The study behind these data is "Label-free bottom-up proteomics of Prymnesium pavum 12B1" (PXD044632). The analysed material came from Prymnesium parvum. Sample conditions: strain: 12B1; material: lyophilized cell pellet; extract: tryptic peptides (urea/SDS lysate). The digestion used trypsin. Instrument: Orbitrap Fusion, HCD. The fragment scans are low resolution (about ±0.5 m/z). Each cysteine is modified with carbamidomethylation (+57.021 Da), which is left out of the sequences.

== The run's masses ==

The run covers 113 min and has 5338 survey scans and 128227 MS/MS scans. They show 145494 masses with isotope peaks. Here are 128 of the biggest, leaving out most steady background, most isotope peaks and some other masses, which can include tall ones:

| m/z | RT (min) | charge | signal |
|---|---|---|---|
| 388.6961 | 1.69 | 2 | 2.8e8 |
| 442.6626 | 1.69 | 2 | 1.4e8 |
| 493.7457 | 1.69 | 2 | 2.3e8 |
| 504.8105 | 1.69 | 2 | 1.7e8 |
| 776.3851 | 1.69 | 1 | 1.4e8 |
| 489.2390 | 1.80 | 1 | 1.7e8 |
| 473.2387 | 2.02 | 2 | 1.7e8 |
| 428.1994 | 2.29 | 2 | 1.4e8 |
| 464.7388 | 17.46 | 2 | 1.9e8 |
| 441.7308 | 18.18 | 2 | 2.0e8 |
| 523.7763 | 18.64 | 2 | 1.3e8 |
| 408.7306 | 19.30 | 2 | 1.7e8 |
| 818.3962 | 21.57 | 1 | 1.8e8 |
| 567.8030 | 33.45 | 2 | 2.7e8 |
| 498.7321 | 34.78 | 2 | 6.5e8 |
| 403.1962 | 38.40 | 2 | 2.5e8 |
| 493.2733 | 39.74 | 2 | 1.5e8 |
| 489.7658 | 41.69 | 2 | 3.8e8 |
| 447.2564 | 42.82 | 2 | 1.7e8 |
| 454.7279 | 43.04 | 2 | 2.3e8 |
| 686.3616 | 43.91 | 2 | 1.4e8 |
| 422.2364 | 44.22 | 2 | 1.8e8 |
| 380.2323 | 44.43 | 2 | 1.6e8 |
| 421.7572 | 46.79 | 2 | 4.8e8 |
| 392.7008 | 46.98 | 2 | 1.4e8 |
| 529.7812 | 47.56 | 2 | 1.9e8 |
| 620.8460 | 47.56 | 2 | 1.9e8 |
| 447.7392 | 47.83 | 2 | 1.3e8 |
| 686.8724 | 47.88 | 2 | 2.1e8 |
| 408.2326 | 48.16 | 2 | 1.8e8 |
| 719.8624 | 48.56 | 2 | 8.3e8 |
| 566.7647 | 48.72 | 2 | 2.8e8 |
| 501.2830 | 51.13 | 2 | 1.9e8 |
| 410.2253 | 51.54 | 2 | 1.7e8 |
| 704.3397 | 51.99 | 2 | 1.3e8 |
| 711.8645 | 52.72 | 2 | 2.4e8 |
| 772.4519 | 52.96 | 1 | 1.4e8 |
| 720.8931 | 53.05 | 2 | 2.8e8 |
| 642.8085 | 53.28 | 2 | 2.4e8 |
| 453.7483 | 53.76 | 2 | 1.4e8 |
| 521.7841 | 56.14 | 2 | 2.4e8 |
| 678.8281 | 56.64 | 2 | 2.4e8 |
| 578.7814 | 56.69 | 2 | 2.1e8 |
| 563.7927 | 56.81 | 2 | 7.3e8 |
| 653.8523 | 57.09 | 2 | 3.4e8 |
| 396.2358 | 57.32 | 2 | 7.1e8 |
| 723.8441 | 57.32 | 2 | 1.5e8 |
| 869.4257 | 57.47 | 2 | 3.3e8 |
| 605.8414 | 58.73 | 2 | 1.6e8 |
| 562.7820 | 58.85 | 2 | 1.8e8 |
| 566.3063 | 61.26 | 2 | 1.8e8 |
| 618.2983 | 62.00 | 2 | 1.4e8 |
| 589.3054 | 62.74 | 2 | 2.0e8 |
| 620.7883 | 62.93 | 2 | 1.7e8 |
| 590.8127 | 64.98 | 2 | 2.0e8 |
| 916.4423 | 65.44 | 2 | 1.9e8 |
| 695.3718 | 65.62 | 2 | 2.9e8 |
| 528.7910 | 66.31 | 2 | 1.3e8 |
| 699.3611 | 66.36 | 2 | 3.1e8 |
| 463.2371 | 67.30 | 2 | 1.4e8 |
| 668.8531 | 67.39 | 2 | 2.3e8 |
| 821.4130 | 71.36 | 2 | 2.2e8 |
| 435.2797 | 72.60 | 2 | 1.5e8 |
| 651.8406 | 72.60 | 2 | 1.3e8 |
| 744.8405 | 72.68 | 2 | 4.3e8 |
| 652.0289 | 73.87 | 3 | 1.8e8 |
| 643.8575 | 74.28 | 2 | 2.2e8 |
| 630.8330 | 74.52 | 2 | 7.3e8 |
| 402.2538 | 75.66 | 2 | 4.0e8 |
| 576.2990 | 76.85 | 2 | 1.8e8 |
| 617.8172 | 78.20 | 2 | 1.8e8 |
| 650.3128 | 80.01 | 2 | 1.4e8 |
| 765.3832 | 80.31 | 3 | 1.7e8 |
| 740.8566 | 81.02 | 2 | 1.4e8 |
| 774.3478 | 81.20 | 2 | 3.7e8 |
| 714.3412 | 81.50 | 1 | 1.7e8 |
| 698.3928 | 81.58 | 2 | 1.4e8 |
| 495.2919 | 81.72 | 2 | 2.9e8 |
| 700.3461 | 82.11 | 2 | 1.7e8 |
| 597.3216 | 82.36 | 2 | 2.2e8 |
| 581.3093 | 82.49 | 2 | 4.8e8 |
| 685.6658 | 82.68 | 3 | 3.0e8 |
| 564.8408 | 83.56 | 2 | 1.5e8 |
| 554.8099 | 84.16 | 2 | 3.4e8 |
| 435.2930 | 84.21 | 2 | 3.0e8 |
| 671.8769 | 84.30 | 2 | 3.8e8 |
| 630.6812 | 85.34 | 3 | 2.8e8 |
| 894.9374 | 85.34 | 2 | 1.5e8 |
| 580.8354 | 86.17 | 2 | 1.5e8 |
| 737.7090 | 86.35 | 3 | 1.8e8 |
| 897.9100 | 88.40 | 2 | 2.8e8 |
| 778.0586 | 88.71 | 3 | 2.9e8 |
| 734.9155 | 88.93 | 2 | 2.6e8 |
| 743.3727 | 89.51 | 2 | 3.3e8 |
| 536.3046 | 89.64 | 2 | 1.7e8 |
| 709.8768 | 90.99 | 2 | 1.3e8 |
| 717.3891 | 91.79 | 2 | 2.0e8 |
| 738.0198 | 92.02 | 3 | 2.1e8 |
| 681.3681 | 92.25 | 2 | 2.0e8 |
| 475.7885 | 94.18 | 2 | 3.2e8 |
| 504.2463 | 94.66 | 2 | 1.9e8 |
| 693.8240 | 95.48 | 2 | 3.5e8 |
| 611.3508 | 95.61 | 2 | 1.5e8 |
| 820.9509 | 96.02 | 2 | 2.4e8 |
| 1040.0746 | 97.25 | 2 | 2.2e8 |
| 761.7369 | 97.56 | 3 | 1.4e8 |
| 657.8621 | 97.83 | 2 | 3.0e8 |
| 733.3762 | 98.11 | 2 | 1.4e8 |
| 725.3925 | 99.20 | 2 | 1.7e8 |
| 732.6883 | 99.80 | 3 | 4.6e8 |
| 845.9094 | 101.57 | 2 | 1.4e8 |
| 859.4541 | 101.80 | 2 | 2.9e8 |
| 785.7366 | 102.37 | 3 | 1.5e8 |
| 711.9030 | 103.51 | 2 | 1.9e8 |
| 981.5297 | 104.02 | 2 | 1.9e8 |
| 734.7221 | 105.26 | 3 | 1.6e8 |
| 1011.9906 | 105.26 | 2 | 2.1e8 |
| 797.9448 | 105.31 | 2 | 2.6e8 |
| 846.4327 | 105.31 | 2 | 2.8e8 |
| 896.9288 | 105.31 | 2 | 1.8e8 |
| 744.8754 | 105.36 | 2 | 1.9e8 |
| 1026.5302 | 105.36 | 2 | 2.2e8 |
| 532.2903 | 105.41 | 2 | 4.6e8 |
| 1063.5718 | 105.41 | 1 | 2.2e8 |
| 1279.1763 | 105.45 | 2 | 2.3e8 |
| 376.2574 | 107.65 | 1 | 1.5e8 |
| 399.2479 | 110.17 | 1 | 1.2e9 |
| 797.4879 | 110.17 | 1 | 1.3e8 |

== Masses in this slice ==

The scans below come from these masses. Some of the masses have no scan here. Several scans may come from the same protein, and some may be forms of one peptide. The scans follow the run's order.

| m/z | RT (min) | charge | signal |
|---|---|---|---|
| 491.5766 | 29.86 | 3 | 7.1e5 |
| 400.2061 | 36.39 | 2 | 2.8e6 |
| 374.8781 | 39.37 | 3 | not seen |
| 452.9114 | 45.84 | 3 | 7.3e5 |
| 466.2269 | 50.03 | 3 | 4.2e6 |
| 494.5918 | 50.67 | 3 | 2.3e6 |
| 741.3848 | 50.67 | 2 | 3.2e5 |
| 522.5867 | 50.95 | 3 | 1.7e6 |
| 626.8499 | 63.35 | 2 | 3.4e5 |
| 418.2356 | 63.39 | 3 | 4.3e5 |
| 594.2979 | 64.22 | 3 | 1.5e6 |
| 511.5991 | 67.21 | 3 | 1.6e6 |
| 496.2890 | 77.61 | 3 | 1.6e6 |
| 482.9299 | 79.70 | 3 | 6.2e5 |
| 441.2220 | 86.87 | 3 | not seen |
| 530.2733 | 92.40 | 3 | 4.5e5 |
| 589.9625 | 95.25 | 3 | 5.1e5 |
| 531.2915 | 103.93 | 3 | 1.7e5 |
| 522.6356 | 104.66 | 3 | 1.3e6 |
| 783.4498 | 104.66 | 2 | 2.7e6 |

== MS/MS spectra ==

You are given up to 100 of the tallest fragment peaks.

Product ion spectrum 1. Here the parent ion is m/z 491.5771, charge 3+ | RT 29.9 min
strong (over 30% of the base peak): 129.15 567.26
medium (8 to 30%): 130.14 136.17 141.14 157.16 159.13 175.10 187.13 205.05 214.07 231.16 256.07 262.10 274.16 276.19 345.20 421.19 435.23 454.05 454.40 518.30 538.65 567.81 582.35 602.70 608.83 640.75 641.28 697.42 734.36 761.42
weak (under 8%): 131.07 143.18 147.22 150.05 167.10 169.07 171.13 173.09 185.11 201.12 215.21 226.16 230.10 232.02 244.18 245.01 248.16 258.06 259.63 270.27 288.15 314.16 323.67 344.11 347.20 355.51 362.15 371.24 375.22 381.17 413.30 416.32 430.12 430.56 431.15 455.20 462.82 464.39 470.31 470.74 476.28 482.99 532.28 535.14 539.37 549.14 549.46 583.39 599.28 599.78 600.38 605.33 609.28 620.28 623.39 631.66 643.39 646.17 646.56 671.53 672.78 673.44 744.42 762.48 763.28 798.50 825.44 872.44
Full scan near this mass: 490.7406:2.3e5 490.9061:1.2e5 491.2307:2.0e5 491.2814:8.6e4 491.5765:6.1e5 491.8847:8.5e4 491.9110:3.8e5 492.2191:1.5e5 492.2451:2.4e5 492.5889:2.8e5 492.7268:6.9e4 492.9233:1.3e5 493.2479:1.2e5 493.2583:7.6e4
Fragment matches: 175.10 y1; 288.15 y2; 435.23 y3; 582.35 y4; 825.44 y6; 276.19 b2; 157.16 y1-H2O; 583.39 y4 iso1
Candidate: KFGTDVDKM[Oxidation]M[Oxidation]IR [99%]

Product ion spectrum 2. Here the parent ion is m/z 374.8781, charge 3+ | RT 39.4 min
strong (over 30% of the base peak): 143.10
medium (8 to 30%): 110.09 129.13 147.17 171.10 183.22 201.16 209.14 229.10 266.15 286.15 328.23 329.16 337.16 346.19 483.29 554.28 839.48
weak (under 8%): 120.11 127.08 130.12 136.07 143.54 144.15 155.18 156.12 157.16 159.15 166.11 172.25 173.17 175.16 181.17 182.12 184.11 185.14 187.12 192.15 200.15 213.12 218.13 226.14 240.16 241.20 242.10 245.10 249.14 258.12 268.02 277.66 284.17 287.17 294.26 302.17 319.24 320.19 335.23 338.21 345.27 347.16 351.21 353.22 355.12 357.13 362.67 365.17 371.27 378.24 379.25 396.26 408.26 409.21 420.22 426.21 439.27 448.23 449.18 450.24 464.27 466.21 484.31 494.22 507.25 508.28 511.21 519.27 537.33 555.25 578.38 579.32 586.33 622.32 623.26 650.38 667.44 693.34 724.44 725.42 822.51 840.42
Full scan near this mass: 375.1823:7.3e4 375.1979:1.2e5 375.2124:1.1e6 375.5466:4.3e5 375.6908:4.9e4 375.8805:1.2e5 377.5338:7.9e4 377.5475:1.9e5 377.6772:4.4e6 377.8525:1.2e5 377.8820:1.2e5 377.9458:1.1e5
Fragment matches: 147.17 y1; 218.13 y2; 346.19 y3; 483.29 y4; 554.28 y5; 277.66 y5++; 724.44 y7; 839.48 y8; 420.22 y8++; 171.10 b2; 229.10 b5++; 129.13 y1-H2O; 201.16 y2-NH3; 328.23 y3-H2O; 329.16 y3-NH3; 466.21 y4-NH3; 266.15 b3-H2O; 143.10 a2; 110.09 Imm-H; 484.31 y4 iso1; 555.25 y5 iso1; 725.42 y7 iso1; 840.42 y8 iso1
Candidate: AVLDGIAHQAK [99%]

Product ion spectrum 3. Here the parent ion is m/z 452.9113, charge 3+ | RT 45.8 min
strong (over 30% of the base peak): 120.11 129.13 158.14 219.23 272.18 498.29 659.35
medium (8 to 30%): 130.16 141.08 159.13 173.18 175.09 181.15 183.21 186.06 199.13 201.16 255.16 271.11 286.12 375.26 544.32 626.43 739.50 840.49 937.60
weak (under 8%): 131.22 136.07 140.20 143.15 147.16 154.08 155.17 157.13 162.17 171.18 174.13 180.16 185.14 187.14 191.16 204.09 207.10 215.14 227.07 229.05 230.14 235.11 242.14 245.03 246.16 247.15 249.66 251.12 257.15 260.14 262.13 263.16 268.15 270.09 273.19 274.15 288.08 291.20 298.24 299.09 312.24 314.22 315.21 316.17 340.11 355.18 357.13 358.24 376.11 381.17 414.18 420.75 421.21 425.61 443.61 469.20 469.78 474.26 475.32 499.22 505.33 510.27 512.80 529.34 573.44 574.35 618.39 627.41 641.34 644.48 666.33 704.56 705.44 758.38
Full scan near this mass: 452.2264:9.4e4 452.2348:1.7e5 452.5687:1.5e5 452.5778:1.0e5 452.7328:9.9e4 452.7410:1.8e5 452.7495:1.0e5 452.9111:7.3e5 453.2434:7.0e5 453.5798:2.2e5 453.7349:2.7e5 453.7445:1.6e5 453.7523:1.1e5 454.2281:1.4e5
Fragment matches: 175.09 y1; 272.18 y2; 201.16 y3++; 498.29 y4; 626.43 y5; 739.50 y6; 840.49 y7; 937.60 y8; 512.80 y9++; 186.06 b2; 618.39 b6; 157.13 y1-H2O; 255.16 y2-NH3; 316.17 b3-NH3; 158.14 a2; 120.11 Imm-F; 627.41 y5 iso1
Candidate: NAFSPTLKPEPR [99%]

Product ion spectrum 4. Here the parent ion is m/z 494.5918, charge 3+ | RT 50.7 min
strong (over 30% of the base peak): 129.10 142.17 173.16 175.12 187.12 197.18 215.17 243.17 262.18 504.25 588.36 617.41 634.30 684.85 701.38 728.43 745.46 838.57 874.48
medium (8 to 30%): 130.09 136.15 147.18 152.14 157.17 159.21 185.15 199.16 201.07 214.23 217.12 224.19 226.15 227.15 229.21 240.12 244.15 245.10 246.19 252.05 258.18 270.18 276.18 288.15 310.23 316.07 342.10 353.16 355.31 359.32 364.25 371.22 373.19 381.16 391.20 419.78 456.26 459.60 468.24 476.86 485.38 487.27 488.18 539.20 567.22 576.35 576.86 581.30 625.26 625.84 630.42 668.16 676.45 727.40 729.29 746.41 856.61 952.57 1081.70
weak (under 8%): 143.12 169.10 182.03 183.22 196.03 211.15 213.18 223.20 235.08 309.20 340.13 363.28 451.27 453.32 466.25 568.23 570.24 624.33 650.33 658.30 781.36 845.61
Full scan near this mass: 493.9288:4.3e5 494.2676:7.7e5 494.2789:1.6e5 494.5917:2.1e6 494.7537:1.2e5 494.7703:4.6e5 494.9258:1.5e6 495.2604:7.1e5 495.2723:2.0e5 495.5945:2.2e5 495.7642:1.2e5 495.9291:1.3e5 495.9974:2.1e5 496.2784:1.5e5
Fragment matches: 175.12 y1; 288.15 y2; 359.32 y3; 487.27 y4; 588.36 y5; 701.38 y6; 838.57 y7; 419.78 y7++; 952.57 y8; 476.86 y8++; 1081.70 y9; 576.86 y10++; 634.30 y11++; 684.85 y12++; 215.17 b2; 781.36 b7; 391.20 b7++; 270.18 y2-H2O; 197.18 b2-H2O; 187.12 a2; 373.19 a4
Candidate: ITDAENHLTQAIR [99%]

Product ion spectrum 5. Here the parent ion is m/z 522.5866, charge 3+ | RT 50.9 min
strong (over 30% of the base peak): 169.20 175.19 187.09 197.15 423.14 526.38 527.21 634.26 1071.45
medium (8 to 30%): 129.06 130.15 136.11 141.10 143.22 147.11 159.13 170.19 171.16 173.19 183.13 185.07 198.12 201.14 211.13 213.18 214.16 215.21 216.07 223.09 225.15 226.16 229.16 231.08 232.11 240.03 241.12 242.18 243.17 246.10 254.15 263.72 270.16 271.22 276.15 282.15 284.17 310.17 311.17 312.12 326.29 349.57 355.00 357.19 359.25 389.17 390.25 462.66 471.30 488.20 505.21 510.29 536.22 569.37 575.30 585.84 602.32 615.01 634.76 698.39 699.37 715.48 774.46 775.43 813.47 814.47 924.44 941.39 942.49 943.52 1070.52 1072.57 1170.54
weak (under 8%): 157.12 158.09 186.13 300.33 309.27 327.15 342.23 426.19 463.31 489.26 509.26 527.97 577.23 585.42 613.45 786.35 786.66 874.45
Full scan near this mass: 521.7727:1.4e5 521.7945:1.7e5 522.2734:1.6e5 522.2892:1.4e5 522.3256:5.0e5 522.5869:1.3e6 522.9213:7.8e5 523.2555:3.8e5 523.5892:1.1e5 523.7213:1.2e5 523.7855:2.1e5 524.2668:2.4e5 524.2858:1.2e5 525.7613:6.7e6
Fragment matches: 175.19 y1; 276.15 y2; 389.17 y3; 526.38 y4; 263.72 y4++; 698.39 y6; 813.47 y7; 941.39 y8; 471.30 y8++; 1070.52 y9; 585.42 y10++; 634.26 y11++; 423.14 y11+++; 187.09 b2; 300.33 b3; 463.31 b9++; 157.12 y1-H2O; 158.09 y1-NH3; 509.26 y4-NH3; 282.15 b3-H2O; 159.13 a2; 814.47 y7 iso1
Candidate: ADLPVEQDGDHLTR [99%]

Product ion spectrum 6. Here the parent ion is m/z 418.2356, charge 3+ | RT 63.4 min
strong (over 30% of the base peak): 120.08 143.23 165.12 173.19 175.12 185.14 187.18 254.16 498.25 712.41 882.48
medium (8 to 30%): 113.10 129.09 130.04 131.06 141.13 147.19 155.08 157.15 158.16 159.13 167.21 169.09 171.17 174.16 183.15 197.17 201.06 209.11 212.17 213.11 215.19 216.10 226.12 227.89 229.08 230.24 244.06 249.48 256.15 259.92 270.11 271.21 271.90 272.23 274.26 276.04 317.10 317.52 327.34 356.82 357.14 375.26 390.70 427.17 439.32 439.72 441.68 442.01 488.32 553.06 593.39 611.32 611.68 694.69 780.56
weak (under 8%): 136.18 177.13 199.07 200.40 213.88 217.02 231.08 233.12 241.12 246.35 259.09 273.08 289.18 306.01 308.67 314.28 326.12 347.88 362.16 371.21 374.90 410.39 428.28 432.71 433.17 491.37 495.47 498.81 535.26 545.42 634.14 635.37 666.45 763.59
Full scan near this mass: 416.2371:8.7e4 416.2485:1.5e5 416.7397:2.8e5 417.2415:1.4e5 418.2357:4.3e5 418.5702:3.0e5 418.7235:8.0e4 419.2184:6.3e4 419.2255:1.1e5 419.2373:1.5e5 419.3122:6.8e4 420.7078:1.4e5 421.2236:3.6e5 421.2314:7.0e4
Fragment matches: 175.12 y1; 427.17 y3; 498.25 y4; 611.32 y5; 712.41 y6; 356.82 y6++; 882.48 y8; 442.01 y8++; 491.37 y9++; 159.13 b2; 371.21 b4; 157.15 y1-H2O; 254.16 b3-H2O; 131.06 a2; 272.23 b3 or y2-H2O
Candidate: GTLVGLTLAHDR [99%]

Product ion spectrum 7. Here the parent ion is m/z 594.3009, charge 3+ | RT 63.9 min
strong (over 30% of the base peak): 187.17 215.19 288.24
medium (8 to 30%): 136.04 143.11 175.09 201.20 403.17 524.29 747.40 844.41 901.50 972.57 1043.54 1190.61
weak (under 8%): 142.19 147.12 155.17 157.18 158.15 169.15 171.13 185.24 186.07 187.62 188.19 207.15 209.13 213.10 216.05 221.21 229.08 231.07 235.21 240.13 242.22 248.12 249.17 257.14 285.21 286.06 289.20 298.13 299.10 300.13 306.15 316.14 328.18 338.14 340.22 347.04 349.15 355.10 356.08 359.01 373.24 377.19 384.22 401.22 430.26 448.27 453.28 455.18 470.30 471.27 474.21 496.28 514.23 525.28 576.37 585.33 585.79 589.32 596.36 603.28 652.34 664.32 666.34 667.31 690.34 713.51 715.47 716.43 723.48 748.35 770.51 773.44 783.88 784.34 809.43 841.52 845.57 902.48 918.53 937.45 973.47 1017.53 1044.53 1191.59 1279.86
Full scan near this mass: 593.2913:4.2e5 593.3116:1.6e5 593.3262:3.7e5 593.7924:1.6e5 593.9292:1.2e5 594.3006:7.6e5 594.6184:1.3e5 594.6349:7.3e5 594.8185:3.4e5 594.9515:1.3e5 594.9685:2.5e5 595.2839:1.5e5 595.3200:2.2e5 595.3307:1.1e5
Fragment matches: 175.09 y1; 288.24 y2; 403.17 y3; 589.32 y5; 690.34 y6; 747.40 y7; 844.41 y8; 901.50 y9; 972.57 y10; 1043.54 y11; 1190.61 y12; 664.32 y13++; 783.88 y16++; 215.19 b2; 809.43 b8; 937.45 b10; 157.18 y1-H2O; 187.17 a2; 845.57 y8 iso1; 902.48 y9 iso1; 973.47 y10 iso1; 1044.53 y11 iso1; 1191.59 y12 iso1
Candidate: TIAPAHFAAGPGTADDLR [99%]

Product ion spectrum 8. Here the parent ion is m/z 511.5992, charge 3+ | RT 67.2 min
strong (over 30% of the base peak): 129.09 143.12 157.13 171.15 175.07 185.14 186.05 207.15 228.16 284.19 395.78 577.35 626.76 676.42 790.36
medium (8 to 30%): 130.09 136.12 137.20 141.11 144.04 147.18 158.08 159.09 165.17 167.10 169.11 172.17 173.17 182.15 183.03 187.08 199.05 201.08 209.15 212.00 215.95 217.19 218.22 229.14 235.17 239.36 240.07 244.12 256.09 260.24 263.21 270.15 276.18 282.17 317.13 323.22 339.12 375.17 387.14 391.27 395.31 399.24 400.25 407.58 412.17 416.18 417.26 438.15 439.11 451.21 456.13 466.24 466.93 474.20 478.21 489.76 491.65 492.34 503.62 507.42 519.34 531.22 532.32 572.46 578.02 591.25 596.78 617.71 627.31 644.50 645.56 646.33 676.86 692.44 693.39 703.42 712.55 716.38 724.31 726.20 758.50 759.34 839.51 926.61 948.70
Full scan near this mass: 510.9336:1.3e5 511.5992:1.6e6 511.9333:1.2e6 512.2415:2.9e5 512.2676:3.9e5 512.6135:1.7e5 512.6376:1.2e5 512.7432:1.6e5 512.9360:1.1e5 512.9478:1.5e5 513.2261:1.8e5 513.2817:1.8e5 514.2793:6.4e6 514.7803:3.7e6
Fragment matches: nothing assigned
Candidate: unidentified

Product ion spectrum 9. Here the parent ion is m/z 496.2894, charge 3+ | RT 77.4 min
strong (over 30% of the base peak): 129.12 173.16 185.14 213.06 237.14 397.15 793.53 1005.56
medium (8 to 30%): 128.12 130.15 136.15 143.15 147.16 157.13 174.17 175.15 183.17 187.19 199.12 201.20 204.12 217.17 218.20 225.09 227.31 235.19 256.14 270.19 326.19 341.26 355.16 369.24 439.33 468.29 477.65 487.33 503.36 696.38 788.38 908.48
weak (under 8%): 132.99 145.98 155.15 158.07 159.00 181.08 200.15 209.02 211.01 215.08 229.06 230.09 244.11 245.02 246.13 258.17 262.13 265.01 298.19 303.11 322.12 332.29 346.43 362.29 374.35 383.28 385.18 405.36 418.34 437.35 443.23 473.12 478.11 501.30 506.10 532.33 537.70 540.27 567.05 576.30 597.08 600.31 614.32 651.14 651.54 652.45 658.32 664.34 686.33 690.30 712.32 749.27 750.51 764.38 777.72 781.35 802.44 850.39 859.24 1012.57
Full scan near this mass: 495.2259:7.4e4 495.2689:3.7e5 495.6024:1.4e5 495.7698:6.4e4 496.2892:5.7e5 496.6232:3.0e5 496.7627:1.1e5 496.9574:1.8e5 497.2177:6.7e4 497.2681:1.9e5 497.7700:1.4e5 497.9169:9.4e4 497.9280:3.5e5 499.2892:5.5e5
Fragment matches: 147.16 y1; 218.20 y2; 355.16 y3; 468.29 y4; 696.38 y6; 793.53 y7; 397.15 y7++; 908.48 y8; 1005.56 y9; 503.36 y9++; 213.06 b2; 270.19 b3; 369.24 b4; 129.12 y1-H2O; 201.20 y2-NH3; 185.14 a2; 341.26 a4
Candidate: LVGVIPDPEVIHAK [99%]

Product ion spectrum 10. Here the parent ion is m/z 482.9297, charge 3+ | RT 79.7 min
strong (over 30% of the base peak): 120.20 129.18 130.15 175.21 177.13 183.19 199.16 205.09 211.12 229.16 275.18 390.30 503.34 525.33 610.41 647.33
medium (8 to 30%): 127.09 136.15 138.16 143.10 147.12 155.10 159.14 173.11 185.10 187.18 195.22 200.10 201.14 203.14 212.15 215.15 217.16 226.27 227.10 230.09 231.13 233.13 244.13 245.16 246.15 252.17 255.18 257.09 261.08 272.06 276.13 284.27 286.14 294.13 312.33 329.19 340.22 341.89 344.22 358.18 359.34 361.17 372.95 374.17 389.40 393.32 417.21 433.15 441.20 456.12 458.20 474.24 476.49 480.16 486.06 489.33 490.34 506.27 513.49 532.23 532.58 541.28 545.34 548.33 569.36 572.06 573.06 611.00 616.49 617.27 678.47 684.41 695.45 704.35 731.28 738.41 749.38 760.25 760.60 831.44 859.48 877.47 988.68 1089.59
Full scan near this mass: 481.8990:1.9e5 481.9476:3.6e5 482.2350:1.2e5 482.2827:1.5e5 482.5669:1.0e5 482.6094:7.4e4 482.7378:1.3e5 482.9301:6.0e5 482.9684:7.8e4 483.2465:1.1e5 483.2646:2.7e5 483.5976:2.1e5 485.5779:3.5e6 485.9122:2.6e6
Fragment matches: 147.12 y1; 275.18 y2; 390.30 y3; 503.34 y4; 616.49 y5; 859.48 y8; 1089.59 y10; 545.34 y10++; 358.18 b3; 831.44 b8; 129.18 y1-H2O; 227.10 b2-H2O; 340.22 b3-H2O; 217.16 a2; 120.20 Imm-F
Candidate: FPLTEGADILDKK [99%]

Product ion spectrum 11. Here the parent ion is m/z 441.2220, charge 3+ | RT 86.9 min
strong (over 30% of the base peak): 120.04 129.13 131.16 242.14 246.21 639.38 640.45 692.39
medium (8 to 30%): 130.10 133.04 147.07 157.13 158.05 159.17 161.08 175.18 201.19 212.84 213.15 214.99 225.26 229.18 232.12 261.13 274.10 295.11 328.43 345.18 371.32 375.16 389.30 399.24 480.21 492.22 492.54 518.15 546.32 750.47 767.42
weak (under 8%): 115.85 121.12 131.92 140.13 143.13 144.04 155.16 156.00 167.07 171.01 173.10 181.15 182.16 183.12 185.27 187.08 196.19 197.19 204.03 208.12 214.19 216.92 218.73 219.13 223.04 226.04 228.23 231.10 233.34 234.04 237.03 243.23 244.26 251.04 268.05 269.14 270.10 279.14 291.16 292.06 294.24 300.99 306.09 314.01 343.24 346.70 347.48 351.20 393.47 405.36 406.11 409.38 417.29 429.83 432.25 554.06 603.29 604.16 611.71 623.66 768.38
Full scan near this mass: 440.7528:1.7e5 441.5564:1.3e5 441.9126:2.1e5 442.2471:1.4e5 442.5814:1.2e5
Fragment matches: nothing assigned
Candidate: unidentified

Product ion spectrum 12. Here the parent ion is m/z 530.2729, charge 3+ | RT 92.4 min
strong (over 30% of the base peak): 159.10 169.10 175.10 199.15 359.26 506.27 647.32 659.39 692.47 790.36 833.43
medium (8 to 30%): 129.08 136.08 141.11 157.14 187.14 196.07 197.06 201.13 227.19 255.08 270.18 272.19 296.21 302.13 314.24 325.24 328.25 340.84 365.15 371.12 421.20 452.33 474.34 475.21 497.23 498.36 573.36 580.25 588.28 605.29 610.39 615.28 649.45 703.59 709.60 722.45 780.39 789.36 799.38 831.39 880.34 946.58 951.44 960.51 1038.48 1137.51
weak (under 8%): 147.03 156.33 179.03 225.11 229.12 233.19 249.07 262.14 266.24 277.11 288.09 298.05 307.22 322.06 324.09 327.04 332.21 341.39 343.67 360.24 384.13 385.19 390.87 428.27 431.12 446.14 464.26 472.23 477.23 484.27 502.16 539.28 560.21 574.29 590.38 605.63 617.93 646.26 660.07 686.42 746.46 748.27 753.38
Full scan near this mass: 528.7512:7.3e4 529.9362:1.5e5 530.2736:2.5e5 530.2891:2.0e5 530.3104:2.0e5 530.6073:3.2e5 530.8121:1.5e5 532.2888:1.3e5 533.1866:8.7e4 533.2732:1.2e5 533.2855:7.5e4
Fragment matches: 175.10 y1; 272.19 y2; 359.26 y3; 506.27 y4; 605.29 y5; 692.47 y6; 880.34 y8; 951.44 y9; 1038.48 y10; 1137.51 y11; 617.93 y12++; 187.14 b2; 452.33 b5; 659.39 b14++; 157.14 y1-H2O; 169.10 b2-H2O; 266.24 b3-H2O; 159.10 a2; 610.39 a7; 360.24 y3 iso1
Candidate: SVPAPVSAGMSVFSPR [99%]

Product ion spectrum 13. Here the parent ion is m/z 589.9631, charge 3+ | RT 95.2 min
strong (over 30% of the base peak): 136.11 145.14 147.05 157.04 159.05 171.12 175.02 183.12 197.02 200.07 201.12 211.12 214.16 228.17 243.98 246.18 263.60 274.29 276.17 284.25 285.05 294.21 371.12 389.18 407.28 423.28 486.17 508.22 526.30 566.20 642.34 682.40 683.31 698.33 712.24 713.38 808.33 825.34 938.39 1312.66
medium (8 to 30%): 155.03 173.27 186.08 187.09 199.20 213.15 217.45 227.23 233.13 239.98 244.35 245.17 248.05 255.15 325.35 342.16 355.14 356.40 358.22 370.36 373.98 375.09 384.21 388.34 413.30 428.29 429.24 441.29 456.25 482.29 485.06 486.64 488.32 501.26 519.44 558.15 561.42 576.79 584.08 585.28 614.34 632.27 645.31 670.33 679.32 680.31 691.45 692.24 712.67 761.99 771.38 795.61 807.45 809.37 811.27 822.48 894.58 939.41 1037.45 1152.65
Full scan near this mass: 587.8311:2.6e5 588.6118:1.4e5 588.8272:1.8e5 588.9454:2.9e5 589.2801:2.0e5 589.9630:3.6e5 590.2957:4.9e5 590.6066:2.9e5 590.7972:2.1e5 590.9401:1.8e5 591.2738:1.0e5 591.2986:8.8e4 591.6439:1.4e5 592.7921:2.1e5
Fragment matches: 175.02 y1; 274.29 y2; 389.18 y3; 526.30 y4; 712.24 y5; 825.34 y6; 413.30 y6++; 938.39 y7; 1037.45 y8; 519.44 y8++; 1152.65 y9; 576.79 y9++; 1312.66 y10; 761.99 y12++; 145.14 b2; 246.18 b3; 456.25 b5; 157.04 y1-H2O; 807.45 y6-H2O; 584.08 prec-H2O+++; 159.05 Imm-W
Candidate: SGTPLCDVILWHDVR [99%]

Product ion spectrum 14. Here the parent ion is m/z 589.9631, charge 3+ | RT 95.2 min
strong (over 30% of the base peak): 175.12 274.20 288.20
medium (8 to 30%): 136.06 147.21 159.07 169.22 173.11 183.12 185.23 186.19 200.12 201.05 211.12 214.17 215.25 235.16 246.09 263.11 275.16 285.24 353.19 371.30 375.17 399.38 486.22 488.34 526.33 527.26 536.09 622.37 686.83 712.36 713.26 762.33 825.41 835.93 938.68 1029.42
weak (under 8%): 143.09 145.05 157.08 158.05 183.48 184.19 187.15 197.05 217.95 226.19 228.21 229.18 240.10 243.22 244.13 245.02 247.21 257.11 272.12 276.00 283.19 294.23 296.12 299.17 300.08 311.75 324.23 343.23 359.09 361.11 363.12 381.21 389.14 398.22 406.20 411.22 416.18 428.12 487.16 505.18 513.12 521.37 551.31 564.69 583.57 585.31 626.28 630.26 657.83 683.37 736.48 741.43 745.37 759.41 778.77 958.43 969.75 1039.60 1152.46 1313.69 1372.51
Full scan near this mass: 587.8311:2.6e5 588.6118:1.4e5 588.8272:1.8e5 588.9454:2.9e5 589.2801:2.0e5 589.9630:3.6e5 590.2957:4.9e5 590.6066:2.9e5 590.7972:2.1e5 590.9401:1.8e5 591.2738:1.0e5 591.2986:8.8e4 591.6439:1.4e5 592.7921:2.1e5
The same precursor as scan 13 and at about the same time. Recurring here: scan 13's b3, y1, y2, y3, y4, y5, y6 and y12++.
Fragment matches: 175.12 y1; 274.20 y2; 389.14 y3; 526.33 y4; 712.36 y5; 825.41 y6; 762.33 y12++; 145.05 b2; 246.09 b3; 343.23 b4; 157.08 y1-H2O; 371.30 y3-H2O; 159.07 Imm-W
Candidate: SGTPLCDVILWHDVR [99%]

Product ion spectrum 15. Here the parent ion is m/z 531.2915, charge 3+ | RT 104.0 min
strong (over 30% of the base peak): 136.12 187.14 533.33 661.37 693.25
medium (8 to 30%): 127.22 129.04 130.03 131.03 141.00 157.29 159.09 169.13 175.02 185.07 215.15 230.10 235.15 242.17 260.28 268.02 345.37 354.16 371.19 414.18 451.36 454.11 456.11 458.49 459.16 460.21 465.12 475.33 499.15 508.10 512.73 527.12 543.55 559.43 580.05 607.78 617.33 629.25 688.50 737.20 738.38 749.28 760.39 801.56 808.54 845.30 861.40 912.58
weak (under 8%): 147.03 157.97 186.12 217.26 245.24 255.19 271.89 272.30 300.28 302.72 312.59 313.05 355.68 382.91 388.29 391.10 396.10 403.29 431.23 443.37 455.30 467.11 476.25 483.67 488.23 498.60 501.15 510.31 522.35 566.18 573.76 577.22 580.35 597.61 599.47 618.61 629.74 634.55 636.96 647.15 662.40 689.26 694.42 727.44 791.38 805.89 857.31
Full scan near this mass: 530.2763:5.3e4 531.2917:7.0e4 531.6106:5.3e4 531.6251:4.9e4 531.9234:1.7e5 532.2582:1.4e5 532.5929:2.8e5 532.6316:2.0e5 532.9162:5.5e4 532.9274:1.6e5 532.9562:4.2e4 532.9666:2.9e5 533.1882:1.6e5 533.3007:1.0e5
Fragment matches: 147.03 y1; 260.28 y2; 388.29 y3; 617.33 y5; 688.50 y6; 801.56 y7; 607.78 y11++; 215.15 b2; 791.38 b7; 129.04 y1-H2O; 242.17 y2-H2O; 431.23 b4-H2O; 187.14 a2; 136.12 Imm-Y
Candidate: DVYAITQLATQQLK [98%]

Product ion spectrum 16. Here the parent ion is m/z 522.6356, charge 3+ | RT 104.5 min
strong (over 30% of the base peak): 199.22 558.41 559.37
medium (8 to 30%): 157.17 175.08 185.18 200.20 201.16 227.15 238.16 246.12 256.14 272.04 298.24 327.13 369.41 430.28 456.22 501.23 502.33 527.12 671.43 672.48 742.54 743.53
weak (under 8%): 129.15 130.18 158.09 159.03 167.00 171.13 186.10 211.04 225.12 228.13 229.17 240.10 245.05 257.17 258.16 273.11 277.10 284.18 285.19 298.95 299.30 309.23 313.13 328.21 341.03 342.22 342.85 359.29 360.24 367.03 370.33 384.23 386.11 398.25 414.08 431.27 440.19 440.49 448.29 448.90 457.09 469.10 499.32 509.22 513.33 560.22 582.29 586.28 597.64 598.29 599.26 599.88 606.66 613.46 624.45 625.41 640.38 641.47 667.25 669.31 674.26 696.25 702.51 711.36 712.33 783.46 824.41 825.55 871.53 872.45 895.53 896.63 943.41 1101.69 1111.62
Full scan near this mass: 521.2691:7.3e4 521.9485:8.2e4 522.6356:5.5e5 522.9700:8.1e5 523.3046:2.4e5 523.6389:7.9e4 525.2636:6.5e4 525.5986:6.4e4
Fragment matches: 175.08 y1; 246.12 y2; 359.29 y3; 430.28 y4; 501.23 y5; 558.41 y6; 671.43 y7; 742.54 y8; 871.53 y9; 227.15 b2; 298.24 b3; 185.18 b4++; 624.45 b7; 824.41 b9; 895.53 b10; 157.17 y1-H2O; 342.22 y3-NH3; 199.22 a2; 431.27 y4 iso1; 672.48 y7 iso1; 825.55 b9 iso1
Candidate: LIAAPSAAEALGAALAR [99%]

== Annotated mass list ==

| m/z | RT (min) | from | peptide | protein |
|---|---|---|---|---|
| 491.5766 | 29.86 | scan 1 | KFGTDVDKM[Oxidation]M[Oxidation]IR | Tr-type G domain-containing protein (A0AB34K9V7) |
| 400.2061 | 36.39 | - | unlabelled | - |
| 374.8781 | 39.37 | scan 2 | AVLDGIAHQAK | glycerol kinase (A0AB34IQ28) |
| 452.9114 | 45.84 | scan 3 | NAFSPTLKPEPR | Uncharacterized protein (A0AB34J1D2) |
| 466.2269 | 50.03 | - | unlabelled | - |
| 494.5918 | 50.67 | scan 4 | ITDAENHLTQAIR | Uncharacterized protein (A0AB34JNS2) |
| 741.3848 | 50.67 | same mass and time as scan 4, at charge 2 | ITDAENHLTQAIR | Uncharacterized protein (A0AB34JNS2) |
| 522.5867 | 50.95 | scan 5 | ADLPVEQDGDHLTR | SEC63 domain-containing protein (A0AB34JPU0) |
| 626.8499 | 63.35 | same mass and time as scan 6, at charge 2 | GTLVGLTLAHDR | glycerol kinase (A0AB34IQ28) |
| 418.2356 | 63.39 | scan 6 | GTLVGLTLAHDR | glycerol kinase (A0AB34IQ28) |
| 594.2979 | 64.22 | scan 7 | TIAPAHFAAGPGTADDLR | Uncharacterized protein (A0AB34J1D2) |
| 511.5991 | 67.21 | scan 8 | unlabelled | - |
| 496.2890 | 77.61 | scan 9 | LVGVIPDPEVIHAK | PPM-type phosphatase domain-containing protein (A0AB34JXN6) |
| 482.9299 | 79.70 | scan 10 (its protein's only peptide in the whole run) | FPLTEGADILDKK | Uncharacterized protein (A0AB34JPF7) (rests on one peptide) |
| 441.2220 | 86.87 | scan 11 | unlabelled | - |
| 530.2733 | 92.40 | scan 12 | SVPAPVSAGMSVFSPR | glycerol kinase (A0AB34IQ28) |
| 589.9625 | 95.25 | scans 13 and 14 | SGTPLCDVILWHDVR | glycerol kinase (A0AB34IQ28) |
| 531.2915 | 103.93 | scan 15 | DVYAITQLATQQLK | RNA polymerase-associated protein CTR9 homolog (A0AB34J452) |
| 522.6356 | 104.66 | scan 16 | LIAAPSAAEALGAALAR | Uncharacterized protein (A0AB34JNS2) |
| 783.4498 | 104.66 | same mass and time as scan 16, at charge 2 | LIAAPSAAEALGAALAR | Uncharacterized protein (A0AB34JNS2) |

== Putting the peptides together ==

- Scans 2, 6, 12, 13 and 14: 4 peptides of glycerol kinase (AB1Y20_011420, A0AB34IQ28). These scans cover residues 116-130, 394-405, 411-421 and 491-506 of its 533 residues.
- Scans 3 and 7: 2 peptides of Uncharacterized protein (AB1Y20_006692, A0AB34J1D2). These scans cover residues 474-503 of its 530 residues.
- Scans 4 and 16: 2 peptides of Uncharacterized protein (AB1Y20_018625, A0AB34JNS2). These scans cover residues 164-180 and 623-635 of its 734 residues.